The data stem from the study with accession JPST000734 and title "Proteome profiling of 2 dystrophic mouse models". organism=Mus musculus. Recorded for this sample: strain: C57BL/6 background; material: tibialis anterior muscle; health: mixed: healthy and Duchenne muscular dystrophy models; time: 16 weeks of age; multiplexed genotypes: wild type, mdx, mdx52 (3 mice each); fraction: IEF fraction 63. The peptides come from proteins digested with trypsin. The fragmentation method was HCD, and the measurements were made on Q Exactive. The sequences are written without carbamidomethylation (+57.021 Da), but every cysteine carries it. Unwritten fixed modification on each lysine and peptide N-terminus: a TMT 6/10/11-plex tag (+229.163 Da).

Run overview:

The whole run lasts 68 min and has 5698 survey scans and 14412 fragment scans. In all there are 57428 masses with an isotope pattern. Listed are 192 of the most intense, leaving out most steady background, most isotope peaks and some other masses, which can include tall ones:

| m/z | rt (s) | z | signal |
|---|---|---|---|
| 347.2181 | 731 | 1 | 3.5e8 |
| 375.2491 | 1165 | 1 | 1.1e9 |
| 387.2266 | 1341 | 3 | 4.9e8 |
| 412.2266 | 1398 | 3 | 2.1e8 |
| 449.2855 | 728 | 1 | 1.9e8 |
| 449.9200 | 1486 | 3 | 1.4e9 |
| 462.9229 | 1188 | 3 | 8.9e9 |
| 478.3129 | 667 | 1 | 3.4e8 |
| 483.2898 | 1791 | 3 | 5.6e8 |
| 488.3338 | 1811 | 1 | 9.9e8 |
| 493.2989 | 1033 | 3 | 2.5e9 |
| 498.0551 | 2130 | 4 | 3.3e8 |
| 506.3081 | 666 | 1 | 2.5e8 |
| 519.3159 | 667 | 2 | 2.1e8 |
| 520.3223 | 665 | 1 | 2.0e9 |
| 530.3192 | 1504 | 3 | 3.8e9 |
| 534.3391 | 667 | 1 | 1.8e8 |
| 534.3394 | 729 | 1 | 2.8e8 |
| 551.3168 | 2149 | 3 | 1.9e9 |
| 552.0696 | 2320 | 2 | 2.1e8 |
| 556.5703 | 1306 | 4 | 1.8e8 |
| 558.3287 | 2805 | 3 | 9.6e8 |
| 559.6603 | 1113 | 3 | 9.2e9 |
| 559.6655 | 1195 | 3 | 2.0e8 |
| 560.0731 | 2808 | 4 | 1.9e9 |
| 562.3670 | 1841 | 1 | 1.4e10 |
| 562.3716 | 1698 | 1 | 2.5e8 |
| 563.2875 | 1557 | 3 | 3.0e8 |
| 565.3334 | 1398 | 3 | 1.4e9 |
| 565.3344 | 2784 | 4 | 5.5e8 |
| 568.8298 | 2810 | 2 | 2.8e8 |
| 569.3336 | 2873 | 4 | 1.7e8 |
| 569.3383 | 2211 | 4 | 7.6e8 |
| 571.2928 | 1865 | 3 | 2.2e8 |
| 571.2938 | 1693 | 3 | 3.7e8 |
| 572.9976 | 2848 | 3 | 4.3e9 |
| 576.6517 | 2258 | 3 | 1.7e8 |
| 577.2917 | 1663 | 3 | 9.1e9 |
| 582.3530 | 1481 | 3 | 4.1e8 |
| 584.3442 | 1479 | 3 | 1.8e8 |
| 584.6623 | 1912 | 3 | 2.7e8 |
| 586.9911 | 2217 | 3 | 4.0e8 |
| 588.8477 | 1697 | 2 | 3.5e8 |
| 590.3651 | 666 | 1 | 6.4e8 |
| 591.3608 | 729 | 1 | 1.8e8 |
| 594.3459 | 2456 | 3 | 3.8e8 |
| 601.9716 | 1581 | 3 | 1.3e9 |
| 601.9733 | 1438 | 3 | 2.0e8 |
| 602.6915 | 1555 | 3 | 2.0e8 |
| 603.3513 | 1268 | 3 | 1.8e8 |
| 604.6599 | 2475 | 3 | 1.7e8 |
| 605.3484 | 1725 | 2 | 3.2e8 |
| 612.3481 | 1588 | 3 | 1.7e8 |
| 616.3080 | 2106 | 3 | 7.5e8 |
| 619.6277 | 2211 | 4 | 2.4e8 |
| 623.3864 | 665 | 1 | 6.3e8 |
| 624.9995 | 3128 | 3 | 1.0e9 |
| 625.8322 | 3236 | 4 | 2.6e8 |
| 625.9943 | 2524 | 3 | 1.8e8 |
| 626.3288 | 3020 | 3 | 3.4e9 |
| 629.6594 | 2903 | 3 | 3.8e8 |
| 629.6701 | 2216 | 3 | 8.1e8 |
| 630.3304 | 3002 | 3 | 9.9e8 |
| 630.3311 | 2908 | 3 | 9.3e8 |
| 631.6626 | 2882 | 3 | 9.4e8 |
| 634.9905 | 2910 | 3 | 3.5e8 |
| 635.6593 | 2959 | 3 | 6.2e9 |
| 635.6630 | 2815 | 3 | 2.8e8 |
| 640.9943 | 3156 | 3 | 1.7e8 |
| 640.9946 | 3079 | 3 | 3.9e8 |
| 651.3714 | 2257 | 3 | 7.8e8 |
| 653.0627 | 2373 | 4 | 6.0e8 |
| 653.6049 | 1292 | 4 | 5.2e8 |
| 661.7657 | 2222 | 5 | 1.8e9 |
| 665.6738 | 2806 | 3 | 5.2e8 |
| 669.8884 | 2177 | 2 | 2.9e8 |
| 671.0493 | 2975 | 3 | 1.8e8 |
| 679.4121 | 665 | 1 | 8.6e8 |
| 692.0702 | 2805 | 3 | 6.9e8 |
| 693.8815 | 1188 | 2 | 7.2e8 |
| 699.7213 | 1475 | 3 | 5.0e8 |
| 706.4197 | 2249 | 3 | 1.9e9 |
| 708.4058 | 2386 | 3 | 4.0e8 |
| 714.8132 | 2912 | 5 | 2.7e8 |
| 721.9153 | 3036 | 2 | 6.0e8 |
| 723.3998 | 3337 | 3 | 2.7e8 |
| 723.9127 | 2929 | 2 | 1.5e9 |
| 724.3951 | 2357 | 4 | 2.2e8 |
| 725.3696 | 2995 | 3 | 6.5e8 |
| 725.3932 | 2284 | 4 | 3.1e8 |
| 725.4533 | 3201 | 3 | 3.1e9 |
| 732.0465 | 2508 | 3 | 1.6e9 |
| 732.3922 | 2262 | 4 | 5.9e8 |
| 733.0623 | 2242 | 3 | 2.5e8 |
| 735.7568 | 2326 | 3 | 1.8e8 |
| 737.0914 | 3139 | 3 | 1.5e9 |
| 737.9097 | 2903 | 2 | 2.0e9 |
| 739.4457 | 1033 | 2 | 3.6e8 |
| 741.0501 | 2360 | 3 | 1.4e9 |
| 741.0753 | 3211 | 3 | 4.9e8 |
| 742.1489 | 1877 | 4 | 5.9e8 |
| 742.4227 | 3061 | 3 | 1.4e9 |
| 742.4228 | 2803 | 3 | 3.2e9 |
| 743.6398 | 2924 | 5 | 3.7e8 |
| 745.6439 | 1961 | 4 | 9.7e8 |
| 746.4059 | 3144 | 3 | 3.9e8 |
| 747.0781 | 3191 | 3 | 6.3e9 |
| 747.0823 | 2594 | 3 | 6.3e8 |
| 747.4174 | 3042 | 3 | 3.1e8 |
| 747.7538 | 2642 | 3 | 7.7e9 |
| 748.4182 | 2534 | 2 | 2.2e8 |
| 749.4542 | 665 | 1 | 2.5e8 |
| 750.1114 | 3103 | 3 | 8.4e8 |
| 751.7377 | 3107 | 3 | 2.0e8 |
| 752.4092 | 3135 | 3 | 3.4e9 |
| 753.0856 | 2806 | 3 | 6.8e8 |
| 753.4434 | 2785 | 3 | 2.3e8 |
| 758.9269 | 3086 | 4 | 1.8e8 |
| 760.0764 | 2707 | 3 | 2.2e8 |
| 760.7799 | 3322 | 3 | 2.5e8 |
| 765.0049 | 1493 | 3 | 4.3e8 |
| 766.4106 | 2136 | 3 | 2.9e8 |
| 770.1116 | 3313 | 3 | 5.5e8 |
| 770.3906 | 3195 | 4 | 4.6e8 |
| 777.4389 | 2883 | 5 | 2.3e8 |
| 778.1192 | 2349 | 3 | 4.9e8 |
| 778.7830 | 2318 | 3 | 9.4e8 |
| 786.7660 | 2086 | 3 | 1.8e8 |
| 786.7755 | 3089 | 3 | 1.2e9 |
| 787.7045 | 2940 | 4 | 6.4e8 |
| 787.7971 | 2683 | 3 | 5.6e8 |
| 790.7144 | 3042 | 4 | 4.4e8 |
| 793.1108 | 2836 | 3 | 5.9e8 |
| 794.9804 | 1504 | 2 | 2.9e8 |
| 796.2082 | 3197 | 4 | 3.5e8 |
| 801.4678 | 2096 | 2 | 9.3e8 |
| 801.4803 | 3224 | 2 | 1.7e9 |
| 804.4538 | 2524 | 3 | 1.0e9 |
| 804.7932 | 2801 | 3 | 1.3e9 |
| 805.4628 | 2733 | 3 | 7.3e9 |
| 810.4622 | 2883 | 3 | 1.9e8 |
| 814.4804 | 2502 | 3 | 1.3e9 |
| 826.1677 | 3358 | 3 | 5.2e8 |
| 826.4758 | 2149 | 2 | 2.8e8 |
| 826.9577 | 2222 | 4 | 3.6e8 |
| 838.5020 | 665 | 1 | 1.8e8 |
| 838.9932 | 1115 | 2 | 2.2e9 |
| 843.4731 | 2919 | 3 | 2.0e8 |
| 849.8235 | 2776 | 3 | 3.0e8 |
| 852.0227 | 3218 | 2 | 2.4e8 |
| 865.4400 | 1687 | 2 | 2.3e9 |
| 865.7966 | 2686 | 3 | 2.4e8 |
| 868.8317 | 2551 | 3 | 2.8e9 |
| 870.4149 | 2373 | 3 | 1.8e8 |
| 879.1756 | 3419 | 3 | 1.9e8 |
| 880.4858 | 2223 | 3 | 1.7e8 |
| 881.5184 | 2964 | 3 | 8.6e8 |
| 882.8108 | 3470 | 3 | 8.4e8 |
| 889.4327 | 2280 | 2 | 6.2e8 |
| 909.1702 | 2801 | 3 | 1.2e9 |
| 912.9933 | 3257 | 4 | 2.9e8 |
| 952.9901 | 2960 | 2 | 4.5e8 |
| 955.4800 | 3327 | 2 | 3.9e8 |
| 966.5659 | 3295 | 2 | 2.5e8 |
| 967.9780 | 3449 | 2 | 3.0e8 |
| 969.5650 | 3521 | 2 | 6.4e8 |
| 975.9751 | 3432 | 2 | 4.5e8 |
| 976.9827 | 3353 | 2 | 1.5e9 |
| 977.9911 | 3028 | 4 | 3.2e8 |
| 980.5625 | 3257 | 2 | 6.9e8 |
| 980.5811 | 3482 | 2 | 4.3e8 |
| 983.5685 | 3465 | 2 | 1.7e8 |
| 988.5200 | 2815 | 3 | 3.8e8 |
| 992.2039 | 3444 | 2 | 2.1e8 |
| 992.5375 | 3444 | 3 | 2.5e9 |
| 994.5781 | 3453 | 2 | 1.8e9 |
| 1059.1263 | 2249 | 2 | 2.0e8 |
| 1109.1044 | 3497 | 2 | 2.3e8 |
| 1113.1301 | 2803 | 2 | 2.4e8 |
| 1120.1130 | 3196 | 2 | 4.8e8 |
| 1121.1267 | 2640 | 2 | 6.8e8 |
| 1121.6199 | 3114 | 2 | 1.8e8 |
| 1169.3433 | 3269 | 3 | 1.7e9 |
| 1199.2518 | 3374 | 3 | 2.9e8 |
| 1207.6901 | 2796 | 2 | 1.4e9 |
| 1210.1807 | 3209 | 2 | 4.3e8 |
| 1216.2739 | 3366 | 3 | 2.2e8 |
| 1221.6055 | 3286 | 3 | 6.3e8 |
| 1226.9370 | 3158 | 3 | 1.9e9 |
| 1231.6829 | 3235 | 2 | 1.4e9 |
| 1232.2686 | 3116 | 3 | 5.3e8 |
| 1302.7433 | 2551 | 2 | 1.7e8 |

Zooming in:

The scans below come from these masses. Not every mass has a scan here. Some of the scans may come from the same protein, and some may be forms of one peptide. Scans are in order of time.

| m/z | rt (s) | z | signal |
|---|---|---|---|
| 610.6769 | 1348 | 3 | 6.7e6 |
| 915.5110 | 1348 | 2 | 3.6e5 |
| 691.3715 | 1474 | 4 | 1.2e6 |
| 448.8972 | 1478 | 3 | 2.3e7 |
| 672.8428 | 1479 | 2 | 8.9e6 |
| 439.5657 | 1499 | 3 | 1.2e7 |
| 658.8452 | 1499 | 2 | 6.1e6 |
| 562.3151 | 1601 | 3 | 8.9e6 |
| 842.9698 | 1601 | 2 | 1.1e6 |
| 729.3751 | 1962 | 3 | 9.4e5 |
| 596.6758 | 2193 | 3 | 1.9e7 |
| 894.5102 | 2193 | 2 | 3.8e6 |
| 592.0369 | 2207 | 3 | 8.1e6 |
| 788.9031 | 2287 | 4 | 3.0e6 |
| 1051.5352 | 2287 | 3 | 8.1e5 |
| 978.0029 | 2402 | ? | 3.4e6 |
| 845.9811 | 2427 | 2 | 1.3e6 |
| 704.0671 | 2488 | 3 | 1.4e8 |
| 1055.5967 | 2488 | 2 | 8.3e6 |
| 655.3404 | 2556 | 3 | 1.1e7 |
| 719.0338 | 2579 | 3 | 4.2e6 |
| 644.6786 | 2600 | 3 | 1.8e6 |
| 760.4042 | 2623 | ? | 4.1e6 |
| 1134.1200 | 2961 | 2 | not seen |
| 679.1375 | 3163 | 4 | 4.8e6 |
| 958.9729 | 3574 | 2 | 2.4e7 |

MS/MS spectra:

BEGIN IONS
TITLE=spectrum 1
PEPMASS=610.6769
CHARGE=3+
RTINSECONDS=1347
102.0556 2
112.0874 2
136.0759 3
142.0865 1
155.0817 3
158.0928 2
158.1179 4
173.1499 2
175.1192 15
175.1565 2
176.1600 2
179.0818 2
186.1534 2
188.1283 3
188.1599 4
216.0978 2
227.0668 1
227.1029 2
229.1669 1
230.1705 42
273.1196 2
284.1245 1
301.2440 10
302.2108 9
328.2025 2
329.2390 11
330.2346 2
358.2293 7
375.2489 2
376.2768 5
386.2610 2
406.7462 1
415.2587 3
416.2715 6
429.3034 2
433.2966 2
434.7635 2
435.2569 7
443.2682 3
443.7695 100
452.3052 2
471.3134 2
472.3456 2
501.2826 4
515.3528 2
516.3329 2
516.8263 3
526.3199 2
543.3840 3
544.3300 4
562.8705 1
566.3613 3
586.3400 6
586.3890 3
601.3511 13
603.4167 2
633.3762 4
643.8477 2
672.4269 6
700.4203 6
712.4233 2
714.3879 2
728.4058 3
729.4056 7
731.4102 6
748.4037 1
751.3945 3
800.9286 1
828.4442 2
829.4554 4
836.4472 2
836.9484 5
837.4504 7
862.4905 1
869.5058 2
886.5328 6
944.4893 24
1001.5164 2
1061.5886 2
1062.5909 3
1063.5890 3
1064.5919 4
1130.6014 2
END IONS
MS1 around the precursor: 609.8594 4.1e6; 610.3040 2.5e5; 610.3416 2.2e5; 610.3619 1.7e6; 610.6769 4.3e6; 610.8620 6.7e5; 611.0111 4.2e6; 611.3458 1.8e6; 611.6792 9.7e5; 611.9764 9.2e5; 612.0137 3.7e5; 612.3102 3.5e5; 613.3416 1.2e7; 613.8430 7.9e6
What each peak is:
- y1, 175.1192
- y3, 603.4167
- y3^2, 302.2108
- y5^2, 415.2587
- y6, 886.5328
- y6^2, 443.7695
- y7^2, 501.2826
- y8, 1130.6014
- y10^2, 643.8477
- y12^2, 751.3945
- b1, 329.2390
- b2, 416.2715
- b3, 544.3300
- b4, 601.3511
- b5, 700.4203
- b6, 829.4554
- b7, 944.4893
- b8, 1001.5164
- y1-NH3, 158.0928
- y2-NH3, 515.3528
- y3-NH3, 586.3890
- y5-NH3^2, 406.7462
- y6-NH3, 869.5058
- y6-H2O^2, 434.7635
- y6-NH3^2, 435.2569
- b3-H2O, 526.3199
- a1, 301.2440
- a3, 516.3329
- a5, 672.4269
- int(GP), 155.0817
- int(SQ), 216.0978
- int(PE), 227.1029
- int(SQG), 273.1196
- int(GPE), 284.1245
- int(AK), 429.3034
- imm. E, 102.0556
- imm. R-NH3, 112.0874
- cleaved tag, 230.1705
First choice: VSQGVEDGPEAKR (very strong, 99%)
Protein: SUMO-activating enzyme subunit 1 (Sae1, Q9R1T2)

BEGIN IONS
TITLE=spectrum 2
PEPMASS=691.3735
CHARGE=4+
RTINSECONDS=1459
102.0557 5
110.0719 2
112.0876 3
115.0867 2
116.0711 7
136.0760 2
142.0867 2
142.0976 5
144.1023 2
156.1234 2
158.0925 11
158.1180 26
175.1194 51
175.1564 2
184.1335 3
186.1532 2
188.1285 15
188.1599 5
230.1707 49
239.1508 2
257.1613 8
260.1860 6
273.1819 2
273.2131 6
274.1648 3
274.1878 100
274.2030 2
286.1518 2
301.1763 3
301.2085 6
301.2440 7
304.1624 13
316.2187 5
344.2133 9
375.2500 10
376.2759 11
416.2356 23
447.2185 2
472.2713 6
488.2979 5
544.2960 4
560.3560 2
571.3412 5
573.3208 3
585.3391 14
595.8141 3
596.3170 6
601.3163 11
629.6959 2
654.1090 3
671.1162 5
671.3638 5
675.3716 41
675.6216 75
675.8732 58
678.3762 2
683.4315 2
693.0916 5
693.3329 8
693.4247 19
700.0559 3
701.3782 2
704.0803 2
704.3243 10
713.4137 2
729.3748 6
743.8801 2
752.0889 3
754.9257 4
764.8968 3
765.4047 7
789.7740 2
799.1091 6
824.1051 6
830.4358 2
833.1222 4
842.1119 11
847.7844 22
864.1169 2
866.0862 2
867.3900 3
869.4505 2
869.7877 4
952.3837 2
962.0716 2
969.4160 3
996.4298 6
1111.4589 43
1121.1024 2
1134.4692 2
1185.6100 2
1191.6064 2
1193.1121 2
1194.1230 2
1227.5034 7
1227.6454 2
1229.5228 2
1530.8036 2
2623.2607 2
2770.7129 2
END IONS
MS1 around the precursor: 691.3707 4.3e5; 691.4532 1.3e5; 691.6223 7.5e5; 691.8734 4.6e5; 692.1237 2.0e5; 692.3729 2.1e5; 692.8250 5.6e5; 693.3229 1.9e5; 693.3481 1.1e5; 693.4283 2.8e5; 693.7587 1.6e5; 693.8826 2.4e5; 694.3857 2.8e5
What each peak is:
- y1, 175.1194
- y2, 304.1624
- y3, 447.2185
- y5, 704.3243
- y7^2, 595.8141
- y10^2, 765.4047
- y11^3, 629.6959
- b1, 344.2133
- b2, 472.2713
- b3, 601.3163
- b4, 729.3748
- y1-NH3, 158.0925
- y2-H2O, 286.1518
- a1, 316.2187
- a3, 573.3208
- a4, 701.3782
- precursor-CH4SO^4, 675.3716
- imm. E, 102.0557
- imm. R-NH3, 112.0876
- cleaved tag, 230.1707
- precursor-CH4SO^4 iso1, 675.6216
- precursor-CH4SO^4 iso2, 675.8732
First choice: NQEQM[+15.9949]KPLEEKQEE[+14.0157]ER (strong, 85%); alternatively NQEQM[+15.9949]KPLEEKQE[+14.0157]EER (very weak, 5%)
The site of the modification is ambiguous.
Protein: 26S proteasome regulatory subunit 4 (Psmc1, P62192)

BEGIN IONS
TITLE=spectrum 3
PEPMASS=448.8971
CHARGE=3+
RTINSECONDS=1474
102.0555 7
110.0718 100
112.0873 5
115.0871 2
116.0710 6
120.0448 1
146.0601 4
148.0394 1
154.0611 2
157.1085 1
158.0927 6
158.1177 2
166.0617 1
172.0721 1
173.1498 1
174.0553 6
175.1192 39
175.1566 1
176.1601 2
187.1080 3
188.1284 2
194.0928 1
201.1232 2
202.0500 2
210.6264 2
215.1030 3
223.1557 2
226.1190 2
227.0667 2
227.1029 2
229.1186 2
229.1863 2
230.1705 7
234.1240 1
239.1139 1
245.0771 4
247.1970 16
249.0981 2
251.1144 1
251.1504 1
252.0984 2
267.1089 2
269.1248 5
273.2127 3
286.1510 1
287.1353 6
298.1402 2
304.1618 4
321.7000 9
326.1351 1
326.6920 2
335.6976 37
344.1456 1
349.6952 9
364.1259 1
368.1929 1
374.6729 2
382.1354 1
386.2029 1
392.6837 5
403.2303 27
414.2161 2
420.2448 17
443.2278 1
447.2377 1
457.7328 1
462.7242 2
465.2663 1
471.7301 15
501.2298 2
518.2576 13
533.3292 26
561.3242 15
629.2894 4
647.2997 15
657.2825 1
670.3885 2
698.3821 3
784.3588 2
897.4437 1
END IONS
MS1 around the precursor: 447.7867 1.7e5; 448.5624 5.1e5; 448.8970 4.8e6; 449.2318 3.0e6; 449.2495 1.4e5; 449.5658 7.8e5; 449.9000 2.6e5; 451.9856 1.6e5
What each peak is:
- y1, 175.1192
- y2, 304.1618
- y3, 403.2303
- y4, 518.2576
- y5, 647.2997
- y6, 784.3588
- y6^2, 392.6837
- y7, 897.4437
- b2, 561.3242
- b3, 698.3821
- b3^2, 349.6952
- b4^2, 414.2161
- b5^2, 471.7301
- y1-H2O, 157.1085
- y1-NH3, 158.0927
- y2-H2O, 286.1510
- y2-NH3, 287.1353
- y3-NH3, 386.2029
- y4-NH3, 501.2298
- y5-H2O, 629.2894
- b5-H2O^2, 462.7242
- a1, 420.2448
- a2, 533.3292
- a3, 670.3885
- int(DV-CO), 187.1080
- int(VE-CO), 201.1232
- int(DV), 215.1030
- int(IH-CO), 223.1557
- int(ED-H2O), 227.0667
- int(VE), 229.1186
- int(HE-CO), 239.1139
- int(ED), 245.0771
- int(HE-H2O), 249.0981
- int(IH), 251.1504
- int(HE), 267.1089
- int(EDV-H2O), 326.1351
- int(EDV), 344.1456
- int(HED-H2O), 364.1259
- int(HED), 382.1354
- imm. E, 102.0555
- imm. H, 110.0718
- imm. R-NH3, 112.0873
- cleaved tag, 230.1705
First choice: W[+31.9898]IHEDVER (strong, 90%)
Protein: Calumenin (Calu, O35887)

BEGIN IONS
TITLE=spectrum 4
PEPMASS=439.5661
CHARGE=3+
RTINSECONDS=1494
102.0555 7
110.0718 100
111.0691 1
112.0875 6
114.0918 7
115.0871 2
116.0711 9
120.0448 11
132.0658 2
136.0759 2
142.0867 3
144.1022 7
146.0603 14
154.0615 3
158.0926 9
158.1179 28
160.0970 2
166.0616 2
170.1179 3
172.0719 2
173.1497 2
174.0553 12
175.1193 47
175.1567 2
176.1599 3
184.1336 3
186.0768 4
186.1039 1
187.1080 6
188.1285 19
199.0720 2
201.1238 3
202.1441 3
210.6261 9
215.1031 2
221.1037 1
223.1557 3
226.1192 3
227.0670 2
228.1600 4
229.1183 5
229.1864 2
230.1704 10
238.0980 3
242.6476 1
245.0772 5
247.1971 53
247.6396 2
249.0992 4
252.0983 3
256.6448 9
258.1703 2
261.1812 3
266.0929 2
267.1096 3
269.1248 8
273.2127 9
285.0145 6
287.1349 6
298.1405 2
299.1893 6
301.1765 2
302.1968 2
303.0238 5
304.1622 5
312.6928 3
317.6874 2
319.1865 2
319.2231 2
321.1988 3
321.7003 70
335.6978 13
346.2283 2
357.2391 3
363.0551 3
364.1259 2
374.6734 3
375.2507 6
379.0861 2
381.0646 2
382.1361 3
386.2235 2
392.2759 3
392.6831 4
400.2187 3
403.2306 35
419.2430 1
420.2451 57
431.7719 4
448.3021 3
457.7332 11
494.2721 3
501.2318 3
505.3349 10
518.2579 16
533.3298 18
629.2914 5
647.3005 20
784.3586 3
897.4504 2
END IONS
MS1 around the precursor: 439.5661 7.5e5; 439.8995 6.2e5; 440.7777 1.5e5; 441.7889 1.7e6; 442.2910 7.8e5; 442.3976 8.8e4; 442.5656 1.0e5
Against scan 3, the neutral mass is about 27.99 Da lighter. Shared peaks include scan 3's y1, y2, y3, y4, y5, y6, y6^2 and y7. Shifted by that mass, divided by the ion's charge: that scan's b2 to 533.3298, b3^2 to 335.6978, b4^2 to 400.2187, b5^2 to 457.7332.
What each peak is:
- y1, 175.1193
- y2, 304.1622
- y3, 403.2306
- y4, 518.2579
- y5, 647.3005
- y6, 784.3586
- y6^2, 392.6831
- y7, 897.4504
- b1, 420.2451
- b2, 533.3298
- b3^2, 335.6978
- b4^2, 400.2187
- b5^2, 457.7332
- y1-NH3, 158.0926
- y2-NH3, 287.1349
- y4-NH3, 501.2318
- y5-H2O, 629.2914
- a2, 505.3349
- int(DV-CO), 187.1080
- int(VE-CO), 201.1238
- int(DV), 215.1031
- int(ED-H2O), 227.0670
- int(VE), 229.1183
- int(ED), 245.0772
- int(HE-H2O), 249.0992
- int(HE), 267.1096
- int(HED-H2O), 364.1259
- int(HED), 382.1361
- imm. E, 102.0555
- imm. H, 110.0718
- imm. R-NH3, 112.0875
- cleaved tag, 230.1704
First choice: W[+3.9949]IHEDVER (strong, 90%)
Protein: Calumenin (Calu, O35887)

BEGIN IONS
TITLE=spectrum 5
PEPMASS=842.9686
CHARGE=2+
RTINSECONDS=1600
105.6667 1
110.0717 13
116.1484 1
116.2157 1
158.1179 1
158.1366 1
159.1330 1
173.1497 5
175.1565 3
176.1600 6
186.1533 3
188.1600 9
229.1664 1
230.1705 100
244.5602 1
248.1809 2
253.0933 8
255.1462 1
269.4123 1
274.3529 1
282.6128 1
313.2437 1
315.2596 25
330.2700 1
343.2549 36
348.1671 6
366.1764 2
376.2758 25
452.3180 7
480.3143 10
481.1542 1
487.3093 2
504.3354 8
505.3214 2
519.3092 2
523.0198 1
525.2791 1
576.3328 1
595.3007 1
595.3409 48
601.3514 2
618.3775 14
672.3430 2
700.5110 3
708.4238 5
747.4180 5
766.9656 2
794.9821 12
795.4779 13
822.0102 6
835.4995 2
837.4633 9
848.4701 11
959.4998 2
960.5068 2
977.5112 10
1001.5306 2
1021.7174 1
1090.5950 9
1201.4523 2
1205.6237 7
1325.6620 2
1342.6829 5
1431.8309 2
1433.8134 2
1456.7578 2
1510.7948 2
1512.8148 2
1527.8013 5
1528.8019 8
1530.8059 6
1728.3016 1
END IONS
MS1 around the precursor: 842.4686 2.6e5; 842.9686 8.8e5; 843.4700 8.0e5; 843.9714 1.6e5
What each peak is:
- y1, 376.2758
- y2, 504.3354
- y3, 618.3775
- y4, 747.4180
- y5, 848.4701
- y6, 977.5112
- y7, 1090.5950
- y8, 1205.6237
- y9, 1342.6829
- b1, 343.2549
- b2, 480.3143
- b3, 595.3409
- b4, 708.4238
- b5, 837.4633
- y2-NH3, 487.3093
- y3-NH3, 601.3514
- y6-H2O, 959.4998
- y9-NH3, 1325.6620
- b7-H2O^2, 525.2791
- a1, 315.2596
- a2, 452.3180
- int(HD), 253.0933
- int(HDI), 366.1764
- imm. H, 110.0717
- cleaved tag, 230.1705
- y6-H2O iso1, 960.5068
First choice: LHDIETENQK (very strong, 99%)
Protein: Homeobox protein cut-like 1 (Cux1, P53564)

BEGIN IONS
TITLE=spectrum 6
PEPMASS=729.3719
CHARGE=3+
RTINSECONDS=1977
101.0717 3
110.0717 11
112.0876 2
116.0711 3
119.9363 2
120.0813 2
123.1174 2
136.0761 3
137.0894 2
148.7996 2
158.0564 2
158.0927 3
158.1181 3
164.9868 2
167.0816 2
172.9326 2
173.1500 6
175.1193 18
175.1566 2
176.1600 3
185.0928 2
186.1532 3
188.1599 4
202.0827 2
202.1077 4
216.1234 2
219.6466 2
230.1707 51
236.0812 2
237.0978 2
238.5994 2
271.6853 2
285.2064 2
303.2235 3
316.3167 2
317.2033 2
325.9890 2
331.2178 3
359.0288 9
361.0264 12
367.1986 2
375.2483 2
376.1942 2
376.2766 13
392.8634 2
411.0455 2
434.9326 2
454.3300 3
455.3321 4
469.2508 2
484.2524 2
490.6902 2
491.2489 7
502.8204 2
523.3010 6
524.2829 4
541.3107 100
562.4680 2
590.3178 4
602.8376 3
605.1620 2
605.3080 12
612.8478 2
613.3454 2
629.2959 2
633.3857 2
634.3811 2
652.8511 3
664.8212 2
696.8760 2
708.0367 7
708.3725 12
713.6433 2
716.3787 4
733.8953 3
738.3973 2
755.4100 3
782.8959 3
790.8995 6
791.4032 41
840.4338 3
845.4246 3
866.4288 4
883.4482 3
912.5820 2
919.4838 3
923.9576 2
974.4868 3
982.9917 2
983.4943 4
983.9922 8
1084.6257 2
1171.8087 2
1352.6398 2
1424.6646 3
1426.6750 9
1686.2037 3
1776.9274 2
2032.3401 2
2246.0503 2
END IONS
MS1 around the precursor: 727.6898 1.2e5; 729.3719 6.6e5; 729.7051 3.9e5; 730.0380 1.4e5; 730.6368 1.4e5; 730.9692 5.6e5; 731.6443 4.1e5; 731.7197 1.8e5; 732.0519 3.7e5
What each peak is:
- y1, 175.1193
- y5, 605.3080
- b1, 331.2178
- b2, 491.2489
- b3, 590.3178
- b5, 866.4288
- b8^2, 733.8953
- b9^2, 791.4032
- b11^2, 883.4482
- y1-NH3, 158.0927
- y5-CH4SO, 541.3107
- b9-NH3^2, 782.8959
- a1, 303.2235
- precursor-CH4SO^3, 708.0367
- int(FEK), 634.3811
- int(KEND), 716.3787
- imm. R-NH3, 112.0876
- imm. F, 120.0813
- cleaved tag, 230.1707
- precursor-CH4SO^3 iso1, 708.3725
First choice: TCVFEKENDPSVM[+15.9949]R (very strong, 99%)
Protein: Acetyl-CoA carboxylase 1 (Acaca, Q5SWU9)

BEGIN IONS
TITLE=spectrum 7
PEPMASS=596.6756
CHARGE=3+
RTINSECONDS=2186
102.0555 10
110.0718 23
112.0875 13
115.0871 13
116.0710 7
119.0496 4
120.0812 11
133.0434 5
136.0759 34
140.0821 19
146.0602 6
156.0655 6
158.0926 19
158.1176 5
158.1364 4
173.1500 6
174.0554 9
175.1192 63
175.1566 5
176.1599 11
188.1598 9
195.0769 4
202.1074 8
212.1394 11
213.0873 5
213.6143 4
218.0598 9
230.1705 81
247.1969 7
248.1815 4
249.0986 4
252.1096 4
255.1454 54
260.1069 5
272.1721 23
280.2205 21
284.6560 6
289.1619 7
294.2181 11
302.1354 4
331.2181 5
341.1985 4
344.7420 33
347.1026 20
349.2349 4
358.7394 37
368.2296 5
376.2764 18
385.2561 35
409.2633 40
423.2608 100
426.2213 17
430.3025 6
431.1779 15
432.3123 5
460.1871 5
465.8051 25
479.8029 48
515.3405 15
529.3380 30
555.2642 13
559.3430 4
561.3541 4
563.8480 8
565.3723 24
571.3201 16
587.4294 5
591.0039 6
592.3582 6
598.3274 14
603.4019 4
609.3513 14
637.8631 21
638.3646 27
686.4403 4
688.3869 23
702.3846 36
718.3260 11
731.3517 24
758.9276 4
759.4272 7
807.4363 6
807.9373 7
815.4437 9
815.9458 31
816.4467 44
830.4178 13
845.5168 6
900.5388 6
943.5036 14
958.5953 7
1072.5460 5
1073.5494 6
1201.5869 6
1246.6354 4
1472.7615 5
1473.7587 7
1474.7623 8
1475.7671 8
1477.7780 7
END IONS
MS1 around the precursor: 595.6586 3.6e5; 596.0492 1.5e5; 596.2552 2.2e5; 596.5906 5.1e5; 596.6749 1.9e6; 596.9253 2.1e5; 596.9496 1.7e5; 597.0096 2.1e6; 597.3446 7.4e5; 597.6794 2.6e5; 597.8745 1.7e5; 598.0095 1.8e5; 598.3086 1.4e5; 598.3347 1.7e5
What each peak is:
- y1, 175.1192
- y2, 272.1721
- y3, 385.2561
- y5, 571.3201
- y6, 731.3517
- y7, 830.4178
- y8, 943.5036
- y9, 1072.5460
- y10, 1201.5869
- b1, 587.4294
- b1^2, 294.2181
- b2^2, 358.7394
- b3, 845.5168
- b3^2, 423.2608
- b4, 958.5953
- b4^2, 479.8029
- b5^2, 529.3380
- b6^2, 609.3513
- b7^2, 637.8631
- b8^2, 702.3846
- b9^2, 758.9276
- y1-NH3, 158.0926
- y2-NH3, 255.1454
- y3-NH3, 368.2296
- precursor-NH3^3, 591.0039
- int(CG), 218.0598
- int(VC), 260.1069
- int(CGE), 347.1026
- int(CGEL), 460.1871
- imm. E, 102.0555
- imm. R-NH3, 112.0875
- imm. C(cam), 133.0434
- cleaved tag, 230.1705
- b7^2 iso1, 638.3646
- b9^2 iso1, 759.4272
- y9 iso1, 1073.5494
First choice: KEELVCGELPR (very strong, 99%)
Protein: Xin actin-binding repeat-containing protein 1 (Xirp1, O70373)

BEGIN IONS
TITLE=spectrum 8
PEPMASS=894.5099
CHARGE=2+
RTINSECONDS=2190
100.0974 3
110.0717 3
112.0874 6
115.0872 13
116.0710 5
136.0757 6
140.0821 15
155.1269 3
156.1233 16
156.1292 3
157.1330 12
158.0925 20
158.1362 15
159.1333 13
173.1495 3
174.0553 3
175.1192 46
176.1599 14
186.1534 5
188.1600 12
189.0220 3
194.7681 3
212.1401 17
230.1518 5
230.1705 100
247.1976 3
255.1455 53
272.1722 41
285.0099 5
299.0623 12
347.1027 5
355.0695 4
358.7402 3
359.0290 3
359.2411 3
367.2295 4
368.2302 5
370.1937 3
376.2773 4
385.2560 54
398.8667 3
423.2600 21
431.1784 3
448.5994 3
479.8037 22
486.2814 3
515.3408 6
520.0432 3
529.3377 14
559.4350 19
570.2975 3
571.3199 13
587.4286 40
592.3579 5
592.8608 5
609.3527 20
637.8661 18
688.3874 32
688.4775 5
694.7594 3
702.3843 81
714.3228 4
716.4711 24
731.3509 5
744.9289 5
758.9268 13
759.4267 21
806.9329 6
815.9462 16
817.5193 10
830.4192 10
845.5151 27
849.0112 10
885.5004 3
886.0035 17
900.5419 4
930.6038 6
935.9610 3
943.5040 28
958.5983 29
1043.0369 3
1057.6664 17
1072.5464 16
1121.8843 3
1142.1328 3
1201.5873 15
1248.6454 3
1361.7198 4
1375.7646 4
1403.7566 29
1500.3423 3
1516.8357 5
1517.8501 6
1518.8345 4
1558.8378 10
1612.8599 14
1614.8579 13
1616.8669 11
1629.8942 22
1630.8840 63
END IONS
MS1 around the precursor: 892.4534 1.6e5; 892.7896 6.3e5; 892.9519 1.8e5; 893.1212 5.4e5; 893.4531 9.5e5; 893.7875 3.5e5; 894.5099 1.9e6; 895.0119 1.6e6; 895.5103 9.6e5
Same neutral mass as scan 7, in a different charge state and at about the same time. The peaks in common include that scan's y2, y3, y5, y6, y7, y8, y9 and y10.
What each peak is:
- y1, 175.1192
- y2, 272.1722
- y3, 385.2560
- y5, 571.3199
- y6, 731.3509
- y7, 830.4192
- y8, 943.5040
- y9, 1072.5464
- y10, 1201.5873
- b1, 587.4286
- b2, 716.4711
- b3, 845.5151
- b4, 958.5983
- b5, 1057.6664
- b5^2, 529.3377
- b6^2, 609.3527
- b7^2, 637.8661
- b8, 1403.7566
- b8^2, 702.3843
- b9, 1516.8357
- b9^2, 758.9268
- y1-NH3, 158.0925
- y2-NH3, 255.1455
- y3-NH3, 368.2302
- y6-NH3, 714.3228
- a1, 559.4350
- a2, 688.4775
- a3, 817.5193
- a4, 930.6038
- a8, 1375.7646
- precursor-H2O^2, 885.5004
- precursor-NH3^2, 886.0035
- int(CGE), 347.1027
- imm. R-NH3, 112.0874
- cleaved tag, 230.1705
- b9^2 iso1, 759.4267
- b9 iso1, 1517.8501
First choice: KEELVCGELPR (very strong, 99%)
Protein: Xin actin-binding repeat-containing protein 1 (Xirp1, O70373)

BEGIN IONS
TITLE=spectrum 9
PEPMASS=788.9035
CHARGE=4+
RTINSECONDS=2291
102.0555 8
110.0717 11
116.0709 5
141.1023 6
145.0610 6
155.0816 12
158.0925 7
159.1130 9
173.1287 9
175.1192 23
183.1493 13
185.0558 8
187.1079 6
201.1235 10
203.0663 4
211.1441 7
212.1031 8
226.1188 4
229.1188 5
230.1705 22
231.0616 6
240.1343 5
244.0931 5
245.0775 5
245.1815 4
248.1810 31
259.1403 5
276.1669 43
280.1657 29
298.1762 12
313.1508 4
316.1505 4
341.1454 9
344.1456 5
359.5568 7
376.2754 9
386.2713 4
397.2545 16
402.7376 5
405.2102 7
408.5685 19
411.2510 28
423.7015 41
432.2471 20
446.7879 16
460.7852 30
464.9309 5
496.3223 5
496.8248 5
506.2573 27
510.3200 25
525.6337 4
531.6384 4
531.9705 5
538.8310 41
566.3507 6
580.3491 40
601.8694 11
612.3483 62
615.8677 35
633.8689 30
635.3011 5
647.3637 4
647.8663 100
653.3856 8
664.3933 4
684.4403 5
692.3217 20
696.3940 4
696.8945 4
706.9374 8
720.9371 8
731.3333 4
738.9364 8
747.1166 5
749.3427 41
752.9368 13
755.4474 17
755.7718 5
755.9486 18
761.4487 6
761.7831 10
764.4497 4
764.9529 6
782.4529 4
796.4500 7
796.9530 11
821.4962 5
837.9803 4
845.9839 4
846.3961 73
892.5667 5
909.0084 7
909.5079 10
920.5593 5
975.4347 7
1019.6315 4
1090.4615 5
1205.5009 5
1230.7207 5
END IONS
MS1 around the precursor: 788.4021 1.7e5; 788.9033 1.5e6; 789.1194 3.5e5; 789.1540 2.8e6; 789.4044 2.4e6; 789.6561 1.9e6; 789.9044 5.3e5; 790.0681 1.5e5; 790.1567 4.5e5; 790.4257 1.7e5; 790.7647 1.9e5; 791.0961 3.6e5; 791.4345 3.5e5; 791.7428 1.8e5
What each peak is:
- y1, 175.1192
- y2, 276.1669
- y3, 405.2102
- y4, 506.2573
- y5, 635.3011
- y6, 692.3217
- y7, 749.3427
- y8, 846.3961
- y8^2, 423.7015
- y9, 975.4347
- y10, 1090.4615
- y11, 1205.5009
- b1, 386.2713
- b4, 684.4403
- b5, 821.4962
- b5^2, 411.2510
- b6, 920.5593
- b6^2, 460.7852
- b7, 1019.6315
- b7^2, 510.3200
- b8^2, 538.8310
- b8^3, 359.5568
- b9^2, 612.3483
- b9^3, 408.5685
- b10^2, 647.8663
- b10^3, 432.2471
- b11^2, 696.3940
- b12^2, 752.9368
- b13^2, 796.4500
- b14^2, 845.9839
- y1-NH3, 158.0925
- y2-NH3, 259.1403
- y7-H2O, 731.3333
- b5-NH3^2, 402.7376
- b10-CH4SO, 1230.7207
- b16-H2O^2, 909.0084
- b16-NH3^2, 909.5079
- a6, 892.5667
- int(GS), 145.0610
- int(PG), 155.0816
- int(SV-CO), 159.1130
- int(LS-CO), 173.1287
- int(PL-CO), 183.1493
- int(SV), 187.1079
- int(LS), 201.1235
- int(DD-CO), 203.0663
- int(PL), 211.1441
- int(PGG), 212.1031
- int(LD), 229.1188
- int(DD), 231.0616
- int(GGE), 244.0931
- int(DE), 245.0775
- int(PLS-H2O), 280.1657
- int(PLS), 298.1762
- int(SLD), 316.1505
- int(EPGG), 341.1454
- int(LDD), 344.1456
- imm. E, 102.0555
- imm. H, 110.0717
- cleaved tag, 230.1705
- b11^2 iso1, 696.8945
- b13^2 iso1, 796.9530
First choice: RLGQHVVGM[+15.9949]APLSVGSLDDEPGGETETR (very strong, 99%)
Protein: Elongation factor Ts, mitochondrial (Tsfm, Q9CZR8)

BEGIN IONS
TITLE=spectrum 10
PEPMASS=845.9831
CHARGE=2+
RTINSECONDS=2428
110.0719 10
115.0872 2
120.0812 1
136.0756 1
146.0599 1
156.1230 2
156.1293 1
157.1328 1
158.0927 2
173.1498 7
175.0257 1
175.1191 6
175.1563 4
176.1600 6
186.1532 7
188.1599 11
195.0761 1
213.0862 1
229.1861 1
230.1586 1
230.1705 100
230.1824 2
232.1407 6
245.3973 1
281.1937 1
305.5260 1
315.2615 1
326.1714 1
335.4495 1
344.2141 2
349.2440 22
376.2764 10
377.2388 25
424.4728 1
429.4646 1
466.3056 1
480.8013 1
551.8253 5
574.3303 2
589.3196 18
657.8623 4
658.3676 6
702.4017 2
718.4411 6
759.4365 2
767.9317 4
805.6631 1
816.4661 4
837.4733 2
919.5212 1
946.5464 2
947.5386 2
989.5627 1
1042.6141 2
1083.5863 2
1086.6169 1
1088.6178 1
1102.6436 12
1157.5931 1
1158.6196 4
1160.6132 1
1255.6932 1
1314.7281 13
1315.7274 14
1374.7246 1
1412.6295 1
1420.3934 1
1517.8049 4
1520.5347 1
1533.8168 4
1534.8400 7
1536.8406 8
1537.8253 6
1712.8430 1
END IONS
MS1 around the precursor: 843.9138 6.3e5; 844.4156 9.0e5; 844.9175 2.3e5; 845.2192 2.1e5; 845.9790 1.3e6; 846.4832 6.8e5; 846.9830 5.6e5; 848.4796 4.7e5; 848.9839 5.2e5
What each peak is:
- y1, 175.1191
- y2, 232.1407
- y4, 718.4411
- y7, 989.5627
- y8, 1102.6436
- y8^2, 551.8253
- y10, 1314.7281
- y10^2, 657.8623
- b1, 377.2388
- b3, 589.3196
- b4, 702.4017
- y1-NH3, 158.0927
- a1, 349.2440
- precursor-NH3^2, 837.4733
- int(PDL), 326.1714
- imm. F, 120.0812
- cleaved tag, 230.1705
- y10^2 iso1, 658.3676
- y10 iso1, 1315.7274
First choice: FPDLAAEKEGR (very strong, 98%)
Protein: Coiled-coil domain-containing protein 25 (Ccdc25, Q78PG9)

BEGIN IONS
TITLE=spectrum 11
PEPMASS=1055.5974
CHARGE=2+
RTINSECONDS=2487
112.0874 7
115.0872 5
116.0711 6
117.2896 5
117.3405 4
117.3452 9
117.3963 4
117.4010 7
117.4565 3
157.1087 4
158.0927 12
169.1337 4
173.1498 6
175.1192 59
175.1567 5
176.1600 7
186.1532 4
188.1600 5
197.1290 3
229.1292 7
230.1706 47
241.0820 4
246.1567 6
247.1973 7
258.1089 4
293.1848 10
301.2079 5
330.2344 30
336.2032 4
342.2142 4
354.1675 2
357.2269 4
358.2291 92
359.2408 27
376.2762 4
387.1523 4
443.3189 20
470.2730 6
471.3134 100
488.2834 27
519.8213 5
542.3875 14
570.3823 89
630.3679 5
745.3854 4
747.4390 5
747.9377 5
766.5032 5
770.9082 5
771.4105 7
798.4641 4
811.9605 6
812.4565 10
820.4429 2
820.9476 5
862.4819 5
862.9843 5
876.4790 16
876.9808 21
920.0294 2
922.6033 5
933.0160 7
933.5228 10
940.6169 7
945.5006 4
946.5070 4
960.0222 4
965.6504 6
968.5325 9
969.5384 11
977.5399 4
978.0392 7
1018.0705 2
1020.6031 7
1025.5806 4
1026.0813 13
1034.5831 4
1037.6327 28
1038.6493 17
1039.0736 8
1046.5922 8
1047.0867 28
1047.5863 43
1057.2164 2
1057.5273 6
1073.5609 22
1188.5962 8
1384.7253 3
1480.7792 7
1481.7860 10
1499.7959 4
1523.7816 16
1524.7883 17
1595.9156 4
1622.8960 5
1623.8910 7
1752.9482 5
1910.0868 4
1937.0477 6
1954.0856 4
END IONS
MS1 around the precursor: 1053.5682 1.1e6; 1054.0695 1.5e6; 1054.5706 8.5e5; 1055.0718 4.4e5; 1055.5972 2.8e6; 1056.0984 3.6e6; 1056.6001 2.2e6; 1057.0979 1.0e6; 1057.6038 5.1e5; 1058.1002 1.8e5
What each peak is:
- y1, 175.1192
- y2, 246.1567
- y3, 359.2408
- y4, 488.2834
- y6, 745.3854
- y8, 945.5006
- y9, 1073.5609
- y10, 1188.5962
- y13^2, 770.9082
- y14^2, 820.4429
- y15, 1752.9482
- y15^2, 876.9808
- b1, 358.2291
- b2, 471.3134
- b3, 570.3823
- b5, 766.5032
- b6, 922.6033
- b7, 1037.6327
- b11^2, 747.4390
- b12, 1622.8960
- b12^2, 811.9605
- b13^2, 876.4790
- b14^2, 933.0160
- b15^2, 968.5325
- y1-H2O, 157.1087
- y1-NH3, 158.0927
- y2-NH3, 229.1292
- y3-NH3, 342.2142
- y4-H2O, 470.2730
- y13-NH3, 1523.7816
- b7-NH3, 1020.6031
- b15-NH3^2, 960.0222
- a1, 330.2344
- a2, 443.3189
- a3, 542.3875
- precursor-H2O^2, 1046.5922
- precursor-NH3^2, 1047.0867
- int(VP-CO), 169.1337
- int(VP), 197.1290
- int(QE), 258.1089
- int(QEE), 387.1523
- imm. R-NH3, 112.0874
- cleaved tag, 230.1706
- b11^2 iso1, 747.9377
- y13^2 iso1, 771.4105
- b12^2 iso1, 812.4565
- b14^2 iso1, 933.5228
- y8 iso1, 946.5070
- precursor-NH3^2 iso1, 1047.5863
- y13-NH3 iso1, 1524.7883
- b12 iso1, 1623.8910
First choice: QLVPVRDQSLQEELAR (very strong, 99%)
Protein: Alpha-actinin-2 (Actn2, Q9JI91)

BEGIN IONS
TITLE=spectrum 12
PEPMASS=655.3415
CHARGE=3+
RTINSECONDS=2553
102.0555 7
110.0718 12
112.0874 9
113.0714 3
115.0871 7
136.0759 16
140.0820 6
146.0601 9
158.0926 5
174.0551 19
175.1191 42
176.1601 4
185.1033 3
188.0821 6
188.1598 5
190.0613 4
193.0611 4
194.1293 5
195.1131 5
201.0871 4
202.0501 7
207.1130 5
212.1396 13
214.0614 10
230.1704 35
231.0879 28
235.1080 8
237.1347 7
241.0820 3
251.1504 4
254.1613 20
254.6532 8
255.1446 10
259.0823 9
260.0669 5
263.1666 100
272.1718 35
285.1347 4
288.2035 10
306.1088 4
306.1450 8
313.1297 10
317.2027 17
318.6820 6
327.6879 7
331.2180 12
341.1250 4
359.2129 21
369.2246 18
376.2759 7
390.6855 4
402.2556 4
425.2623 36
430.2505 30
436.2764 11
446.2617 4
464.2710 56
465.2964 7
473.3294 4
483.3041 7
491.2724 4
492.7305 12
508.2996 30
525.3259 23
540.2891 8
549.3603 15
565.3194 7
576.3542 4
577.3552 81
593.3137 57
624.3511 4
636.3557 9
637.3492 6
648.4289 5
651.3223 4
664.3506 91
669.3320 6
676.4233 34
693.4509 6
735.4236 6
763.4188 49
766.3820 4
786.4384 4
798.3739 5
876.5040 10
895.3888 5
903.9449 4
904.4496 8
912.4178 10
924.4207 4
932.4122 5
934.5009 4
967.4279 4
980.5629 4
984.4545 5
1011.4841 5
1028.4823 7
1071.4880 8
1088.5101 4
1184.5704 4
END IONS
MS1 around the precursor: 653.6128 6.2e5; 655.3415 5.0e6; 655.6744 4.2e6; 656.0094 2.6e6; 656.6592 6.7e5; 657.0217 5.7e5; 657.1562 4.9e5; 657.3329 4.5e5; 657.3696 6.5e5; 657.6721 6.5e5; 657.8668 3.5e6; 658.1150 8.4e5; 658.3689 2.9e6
What each peak is:
- y1, 175.1191
- y2, 272.1718
- y4, 525.3259
- y4^2, 263.1666
- y5^2, 327.6879
- y8, 1088.5101
- b1, 359.2129
- b2, 430.2505
- b3, 593.3137
- b4, 664.3506
- b5, 763.4188
- b6, 876.5040
- y1-NH3, 158.0926
- y2-H2O, 254.1613
- y2-NH3, 255.1446
- y4-NH3, 508.2996
- y4-NH3^2, 254.6532
- y5-H2O, 636.3557
- y5-H2O^2, 318.6820
- y6-NH3, 766.3820
- y7-NH3, 984.4545
- y7-NH3^2, 492.7305
- y8-NH3, 1071.4880
- y9-NH3, 1184.5704
- a1, 331.2180
- a2, 402.2556
- a3, 565.3194
- a5, 735.4236
- int(AY-CO), 207.1130
- int(AY), 235.1080
- int(SW[+31.9898]), 306.1088
- int(AYA), 306.1450
- imm. E, 102.0555
- imm. R-NH3, 112.0874
- imm. Y, 136.0759
- cleaved tag, 230.1704
First choice: EAYAVLSW[+31.9898]EEPRPR (strong, 85%)
Protein: Myomesin-3 (Myom3, A2ABU4)

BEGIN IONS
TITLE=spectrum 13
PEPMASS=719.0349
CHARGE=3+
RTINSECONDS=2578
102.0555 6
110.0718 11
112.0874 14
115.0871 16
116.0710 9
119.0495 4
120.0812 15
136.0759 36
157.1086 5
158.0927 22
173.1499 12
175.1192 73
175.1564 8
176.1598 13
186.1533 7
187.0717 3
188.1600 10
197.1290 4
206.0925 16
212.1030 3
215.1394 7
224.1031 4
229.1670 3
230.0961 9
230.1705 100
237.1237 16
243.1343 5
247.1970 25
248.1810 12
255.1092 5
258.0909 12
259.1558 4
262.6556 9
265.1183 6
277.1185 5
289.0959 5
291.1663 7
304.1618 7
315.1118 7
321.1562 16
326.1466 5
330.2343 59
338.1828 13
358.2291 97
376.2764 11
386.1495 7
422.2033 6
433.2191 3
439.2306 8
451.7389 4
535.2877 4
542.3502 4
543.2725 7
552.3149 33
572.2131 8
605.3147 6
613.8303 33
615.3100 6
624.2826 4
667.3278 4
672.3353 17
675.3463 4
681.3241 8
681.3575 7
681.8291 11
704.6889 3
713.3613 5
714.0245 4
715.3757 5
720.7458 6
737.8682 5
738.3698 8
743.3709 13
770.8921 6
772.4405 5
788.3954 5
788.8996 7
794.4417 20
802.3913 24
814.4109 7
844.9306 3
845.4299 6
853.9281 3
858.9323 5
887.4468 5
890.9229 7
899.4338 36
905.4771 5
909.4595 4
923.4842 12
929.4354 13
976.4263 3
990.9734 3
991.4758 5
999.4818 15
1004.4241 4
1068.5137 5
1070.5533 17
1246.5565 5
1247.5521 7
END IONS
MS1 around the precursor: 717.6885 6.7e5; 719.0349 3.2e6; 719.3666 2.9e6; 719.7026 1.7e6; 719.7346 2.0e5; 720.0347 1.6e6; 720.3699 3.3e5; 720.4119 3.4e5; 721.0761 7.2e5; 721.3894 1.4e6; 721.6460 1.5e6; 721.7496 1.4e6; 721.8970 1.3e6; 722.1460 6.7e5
What each peak is:
- y1, 175.1192
- y2, 338.1828
- y3, 439.2306
- y4, 552.3149
- y5, 681.3575
- y6, 794.4417
- y7, 923.4842
- y8, 1070.5533
- y9^2, 613.8303
- y13^2, 770.8921
- y15^2, 899.4338
- b1, 358.2291
- b3, 615.3100
- b4, 672.3353
- b5, 743.3709
- b6, 814.4109
- b7, 929.4354
- b8^2, 543.2725
- b10^2, 681.3241
- b11^2, 737.8682
- b12^2, 802.3913
- b13^2, 858.9323
- b14^2, 909.4595
- y1-H2O, 157.1086
- y1-NH3, 158.0927
- y2-NH3, 321.1562
- y3-NH3, 422.2033
- y4-NH3, 535.2877
- y7-H2O, 905.4771
- y9-NH3^2, 605.3147
- y15-NH3^2, 890.9229
- b8-NH3, 1068.5137
- a1, 330.2343
- a5, 715.3757
- precursor-NH3^3, 713.3613
- int(AD), 187.0717
- int(LT-H2O), 197.1290
- int(LT), 215.1394
- int(PC-CO), 230.0961
- int(TY-CO), 237.1237
- int(EL), 243.1343
- int(PC), 258.0909
- int(TY), 265.1183
- int(FE), 277.1185
- int(CGA), 289.0959
- int(PCG), 315.1118
- int(PCGA), 386.1495
- int(RFE), 433.2191
- int(PCGAAD), 572.2131
- imm. E, 102.0555
- imm. R-NH3, 112.0874
- imm. F, 120.0812
- imm. Y, 136.0759
- cleaved tag, 230.1705
- b10^2 iso1, 681.8291
First choice: QPCGAADRFELELTYR (very strong, 99%)
Protein: Aminopeptidase B (Rnpep, Q8VCT3)

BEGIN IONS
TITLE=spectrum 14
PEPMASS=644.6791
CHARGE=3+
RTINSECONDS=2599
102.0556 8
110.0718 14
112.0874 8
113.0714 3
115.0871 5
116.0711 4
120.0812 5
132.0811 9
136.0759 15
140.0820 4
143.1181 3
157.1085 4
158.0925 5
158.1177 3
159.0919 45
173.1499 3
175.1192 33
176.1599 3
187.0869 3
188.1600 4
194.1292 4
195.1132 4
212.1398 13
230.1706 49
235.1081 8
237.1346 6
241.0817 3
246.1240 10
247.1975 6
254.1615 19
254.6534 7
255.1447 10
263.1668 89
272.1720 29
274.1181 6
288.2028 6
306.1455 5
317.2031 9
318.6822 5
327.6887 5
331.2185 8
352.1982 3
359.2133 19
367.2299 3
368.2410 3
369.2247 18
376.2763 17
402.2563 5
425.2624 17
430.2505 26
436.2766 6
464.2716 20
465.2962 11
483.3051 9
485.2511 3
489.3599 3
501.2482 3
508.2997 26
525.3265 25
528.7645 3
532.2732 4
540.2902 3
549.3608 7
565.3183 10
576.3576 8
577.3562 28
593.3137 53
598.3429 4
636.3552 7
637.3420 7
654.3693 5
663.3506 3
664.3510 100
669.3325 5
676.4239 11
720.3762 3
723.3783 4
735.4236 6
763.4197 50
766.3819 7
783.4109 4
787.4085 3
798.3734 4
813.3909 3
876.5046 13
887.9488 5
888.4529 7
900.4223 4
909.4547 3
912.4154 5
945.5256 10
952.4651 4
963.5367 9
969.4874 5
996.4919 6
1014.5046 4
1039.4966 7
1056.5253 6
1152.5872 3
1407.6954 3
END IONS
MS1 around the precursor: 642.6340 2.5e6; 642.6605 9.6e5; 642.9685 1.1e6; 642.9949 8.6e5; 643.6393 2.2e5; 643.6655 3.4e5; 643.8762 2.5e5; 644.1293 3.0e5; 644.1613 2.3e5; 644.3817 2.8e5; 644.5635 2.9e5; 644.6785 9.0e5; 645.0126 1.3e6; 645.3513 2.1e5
Against scan 12, the neutral mass is about 31.99 Da lighter. Recurring here: that scan's b4, b5, b6, y1, y2, y4, y4^2 and y5^2. Shifted by that mass: that scan's y8 to 1056.5253.
What each peak is:
- y1, 175.1192
- y2, 272.1720
- y4, 525.3265
- y4^2, 263.1668
- y5, 654.3693
- y5^2, 327.6887
- y6, 783.4109
- y7, 969.4874
- y7^2, 485.2511
- y8, 1056.5253
- y8^2, 528.7645
- y13^2, 787.4085
- b1, 359.2133
- b2, 430.2505
- b3, 593.3137
- b4, 664.3510
- b5, 763.4197
- b6, 876.5046
- b7, 963.5367
- b10, 1407.6954
- y1-H2O, 157.1085
- y1-NH3, 158.0925
- y2-H2O, 254.1615
- y2-NH3, 255.1447
- y4-NH3, 508.2997
- y4-NH3^2, 254.6534
- y5-H2O, 636.3552
- y5-NH3, 637.3420
- y5-H2O^2, 318.6822
- y6-NH3, 766.3819
- y7-NH3, 952.4651
- y8-NH3, 1039.4966
- y9-NH3, 1152.5872
- b7-H2O, 945.5256
- a1, 331.2185
- a2, 402.2563
- a3, 565.3183
- a5, 735.4236
- int(AY), 235.1081
- int(SW-CO), 246.1240
- int(SW), 274.1181
- int(AYA), 306.1455
- imm. E, 102.0556
- imm. R-NH3, 112.0874
- imm. Y, 136.0759
- imm. W, 159.0919
- cleaved tag, 230.1706
First choice: EAYAVLSWEEPRPR (very strong, 99%)
Protein: Myomesin-3 (Myom3, A2ABU4)

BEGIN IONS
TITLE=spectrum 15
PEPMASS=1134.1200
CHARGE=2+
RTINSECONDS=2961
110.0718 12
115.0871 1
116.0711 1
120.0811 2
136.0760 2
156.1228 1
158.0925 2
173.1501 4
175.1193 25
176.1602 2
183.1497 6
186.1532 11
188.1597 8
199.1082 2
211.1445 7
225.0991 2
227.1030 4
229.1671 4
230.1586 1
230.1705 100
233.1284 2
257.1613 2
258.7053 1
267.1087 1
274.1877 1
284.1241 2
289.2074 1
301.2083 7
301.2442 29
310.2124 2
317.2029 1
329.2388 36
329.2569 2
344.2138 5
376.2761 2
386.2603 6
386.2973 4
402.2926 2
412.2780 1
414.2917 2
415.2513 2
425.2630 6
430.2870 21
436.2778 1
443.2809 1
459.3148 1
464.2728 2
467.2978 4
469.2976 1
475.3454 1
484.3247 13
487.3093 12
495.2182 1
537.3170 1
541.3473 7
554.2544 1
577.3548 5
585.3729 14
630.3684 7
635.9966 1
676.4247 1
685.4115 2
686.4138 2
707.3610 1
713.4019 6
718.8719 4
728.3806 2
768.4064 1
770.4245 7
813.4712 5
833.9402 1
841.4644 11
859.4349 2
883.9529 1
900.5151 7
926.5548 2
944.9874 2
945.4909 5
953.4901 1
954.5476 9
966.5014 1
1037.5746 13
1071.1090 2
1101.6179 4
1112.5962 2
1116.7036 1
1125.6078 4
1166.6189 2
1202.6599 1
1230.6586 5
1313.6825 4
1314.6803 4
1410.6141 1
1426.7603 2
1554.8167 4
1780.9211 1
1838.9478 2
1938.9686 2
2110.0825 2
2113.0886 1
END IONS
What each peak is:
- y1, 175.1193
- y2, 274.1877
- y4, 484.3247
- y5, 585.3729
- y8, 900.5151
- y9, 1037.5746
- y10, 1166.6189
- y11, 1313.6825
- y12, 1426.7603
- y14, 1554.8167
- y16, 1780.9211
- b1, 329.2388
- b2, 430.2870
- b3, 487.3093
- b5, 713.4019
- b6, 770.4245
- b7, 841.4644
- b8, 954.5476
- b9, 1101.6179
- b10, 1230.6586
- y1-NH3, 158.0925
- y2-NH3, 257.1613
- y4-NH3, 467.2978
- b2-H2O, 412.2780
- b3-H2O, 469.2976
- b12-H2O^2, 718.8719
- b13-H2O^2, 768.4064
- a1, 301.2442
- a2, 402.2926
- a3, 459.3148
- a5, 685.4115
- a7, 813.4712
- a8, 926.5548
- a10, 1202.6599
- precursor-NH3^2, 1125.6078
- int(PL-CO), 183.1497
- int(TP), 199.1082
- int(PL), 211.1445
- int(HS), 225.0991
- int(PE), 227.1030
- int(EH), 267.1087
- int(GPE), 284.1241
- int(PLV), 310.2124
- imm. H, 110.0718
- imm. F, 120.0811
- cleaved tag, 230.1705
- y11 iso1, 1314.6803
First choice: VTGPEGALFEHSVETPLVR (very strong, 99%)
Protein: Gamma-sarcoglycan (Sgcg, P82348)

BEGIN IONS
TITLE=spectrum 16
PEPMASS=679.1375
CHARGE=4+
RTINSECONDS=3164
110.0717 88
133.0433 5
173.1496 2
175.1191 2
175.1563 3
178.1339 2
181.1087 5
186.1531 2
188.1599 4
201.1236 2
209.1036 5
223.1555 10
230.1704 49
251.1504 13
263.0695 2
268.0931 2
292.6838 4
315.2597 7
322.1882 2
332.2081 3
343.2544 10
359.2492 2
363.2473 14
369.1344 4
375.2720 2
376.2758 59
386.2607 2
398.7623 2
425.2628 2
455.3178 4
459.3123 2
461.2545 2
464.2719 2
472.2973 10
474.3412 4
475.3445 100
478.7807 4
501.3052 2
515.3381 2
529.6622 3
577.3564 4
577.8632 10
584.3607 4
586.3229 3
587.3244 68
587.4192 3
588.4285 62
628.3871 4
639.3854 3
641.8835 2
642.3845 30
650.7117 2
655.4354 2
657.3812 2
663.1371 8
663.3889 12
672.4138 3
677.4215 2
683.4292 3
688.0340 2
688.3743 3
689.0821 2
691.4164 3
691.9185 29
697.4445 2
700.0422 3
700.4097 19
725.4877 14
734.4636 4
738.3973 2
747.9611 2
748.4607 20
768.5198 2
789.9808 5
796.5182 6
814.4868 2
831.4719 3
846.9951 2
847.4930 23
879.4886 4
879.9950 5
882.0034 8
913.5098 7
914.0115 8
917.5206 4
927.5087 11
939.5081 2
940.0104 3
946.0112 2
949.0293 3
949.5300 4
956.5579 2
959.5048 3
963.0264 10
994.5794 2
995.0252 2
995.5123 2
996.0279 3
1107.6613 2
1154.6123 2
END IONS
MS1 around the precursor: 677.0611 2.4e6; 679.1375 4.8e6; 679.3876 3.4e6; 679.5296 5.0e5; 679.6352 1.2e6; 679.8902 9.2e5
What each peak is:
- y1, 376.2758
- y2, 475.3445
- y3, 588.4285
- y4, 725.4877
- y4^2, 363.2473
- y5, 796.5182
- y5^2, 398.7623
- y6, 956.5579
- y6^2, 478.7807
- b1, 343.2544
- b2, 472.2973
- b3, 587.3244
- b4, 700.4097
- b6^2, 577.8632
- b7^2, 642.3845
- b8^2, 691.9185
- b9^2, 748.4607
- b11^2, 879.4886
- b12^2, 959.5048
- b13^2, 995.0252
- y1-NH3, 359.2492
- y8-CH4SO, 1154.6123
- a1, 315.2597
- a4, 672.4138
- precursor-CH4SO^4, 663.1371
- int(AH-CO), 181.1087
- int(AH), 209.1036
- int(HL-CO), 223.1555
- int(HL), 251.1504
- int(M[+15.9949]D), 263.0695
- int(AHL), 322.1882
- int(CAH), 369.1344
- int(PK), 455.3178
- int(PKE), 584.3607
- int(DIPK), 683.4292
- int(IPKE), 697.4445
- imm. H, 110.0717
- imm. C(cam), 133.0433
- cleaved tag, 230.1704
- precursor-CH4SO^4 iso1, 663.3889
- b11^2 iso1, 879.9950
First choice: IEDIPKEVLM[+15.9949]DCAHLVK (very strong, 99%)
Protein: Coiled-coil domain-containing protein 25 (Ccdc25, Q78PG9)

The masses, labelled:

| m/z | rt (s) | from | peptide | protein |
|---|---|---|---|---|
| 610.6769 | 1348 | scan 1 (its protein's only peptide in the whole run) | VSQGVEDGPEAKR | Sae1 (rests on one peptide) |
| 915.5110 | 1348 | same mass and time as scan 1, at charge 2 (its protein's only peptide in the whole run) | VSQGVEDGPEAKR | Sae1 (rests on one peptide) |
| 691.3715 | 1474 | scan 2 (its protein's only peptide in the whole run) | NQEQM[+15.9949]KPLEEKQEE[+14.0157]ER (site uncertain) | Psmc1 (rests on one peptide) |
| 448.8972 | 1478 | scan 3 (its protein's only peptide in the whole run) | W[+31.9898]IHEDVER | Calu (rests on one peptide) |
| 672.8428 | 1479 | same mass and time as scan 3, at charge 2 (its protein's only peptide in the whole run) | W[+31.9898]IHEDVER | Calu (rests on one peptide) |
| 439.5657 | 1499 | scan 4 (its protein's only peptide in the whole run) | W[+3.9949]IHEDVER | Calu (rests on one peptide) |
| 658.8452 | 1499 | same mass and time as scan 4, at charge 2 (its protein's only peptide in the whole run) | W[+3.9949]IHEDVER | Calu (rests on one peptide) |
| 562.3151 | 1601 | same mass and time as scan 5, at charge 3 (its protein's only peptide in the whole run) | LHDIETENQK | Cux1 (rests on one peptide) |
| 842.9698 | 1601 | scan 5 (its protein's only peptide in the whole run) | LHDIETENQK | Cux1 (rests on one peptide) |
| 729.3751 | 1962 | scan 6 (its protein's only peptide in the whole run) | TCVFEKENDPSVM[+15.9949]R | Acaca (rests on one peptide) |
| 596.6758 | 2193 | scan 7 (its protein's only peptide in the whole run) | KEELVCGELPR | Xirp1 (rests on one peptide) |
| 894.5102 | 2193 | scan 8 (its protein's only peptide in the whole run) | KEELVCGELPR | Xirp1 (rests on one peptide) |
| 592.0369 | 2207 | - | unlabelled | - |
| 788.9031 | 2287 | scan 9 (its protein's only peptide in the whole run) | RLGQHVVGM[+15.9949]APLSVGSLDDEPGGETETR | Tsfm (rests on one peptide) |
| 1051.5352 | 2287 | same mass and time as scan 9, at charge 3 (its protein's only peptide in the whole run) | RLGQHVVGM[+15.9949]APLSVGSLDDEPGGETETR | Tsfm (rests on one peptide) |
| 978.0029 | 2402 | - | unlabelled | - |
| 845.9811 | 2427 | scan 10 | FPDLAAEKEGR | Ccdc25 |
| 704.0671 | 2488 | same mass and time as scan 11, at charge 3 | QLVPVRDQSLQEELAR | Actn2 |
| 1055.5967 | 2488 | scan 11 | QLVPVRDQSLQEELAR | Actn2 |
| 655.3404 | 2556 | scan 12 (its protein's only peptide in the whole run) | EAYAVLSW[+31.9898]EEPRPR | Myom3 (rests on one peptide) |
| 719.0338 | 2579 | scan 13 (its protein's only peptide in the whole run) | QPCGAADRFELELTYR | Rnpep (rests on one peptide) |
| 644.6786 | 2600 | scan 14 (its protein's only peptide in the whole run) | EAYAVLSWEEPRPR | Myom3 (rests on one peptide) |
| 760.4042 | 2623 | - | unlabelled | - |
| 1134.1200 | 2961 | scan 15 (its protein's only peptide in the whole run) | VTGPEGALFEHSVETPLVR | Sgcg (rests on one peptide) |
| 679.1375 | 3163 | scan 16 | IEDIPKEVLM[+15.9949]DCAHLVK | Ccdc25 |
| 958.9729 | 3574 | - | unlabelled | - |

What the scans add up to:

- Scans 10 and 16: 2 peptides of Coiled-coil domain-containing protein 25 (Ccdc25, Q78PG9). These scans cover residues 60-76 and 141-151 of its 208 residues.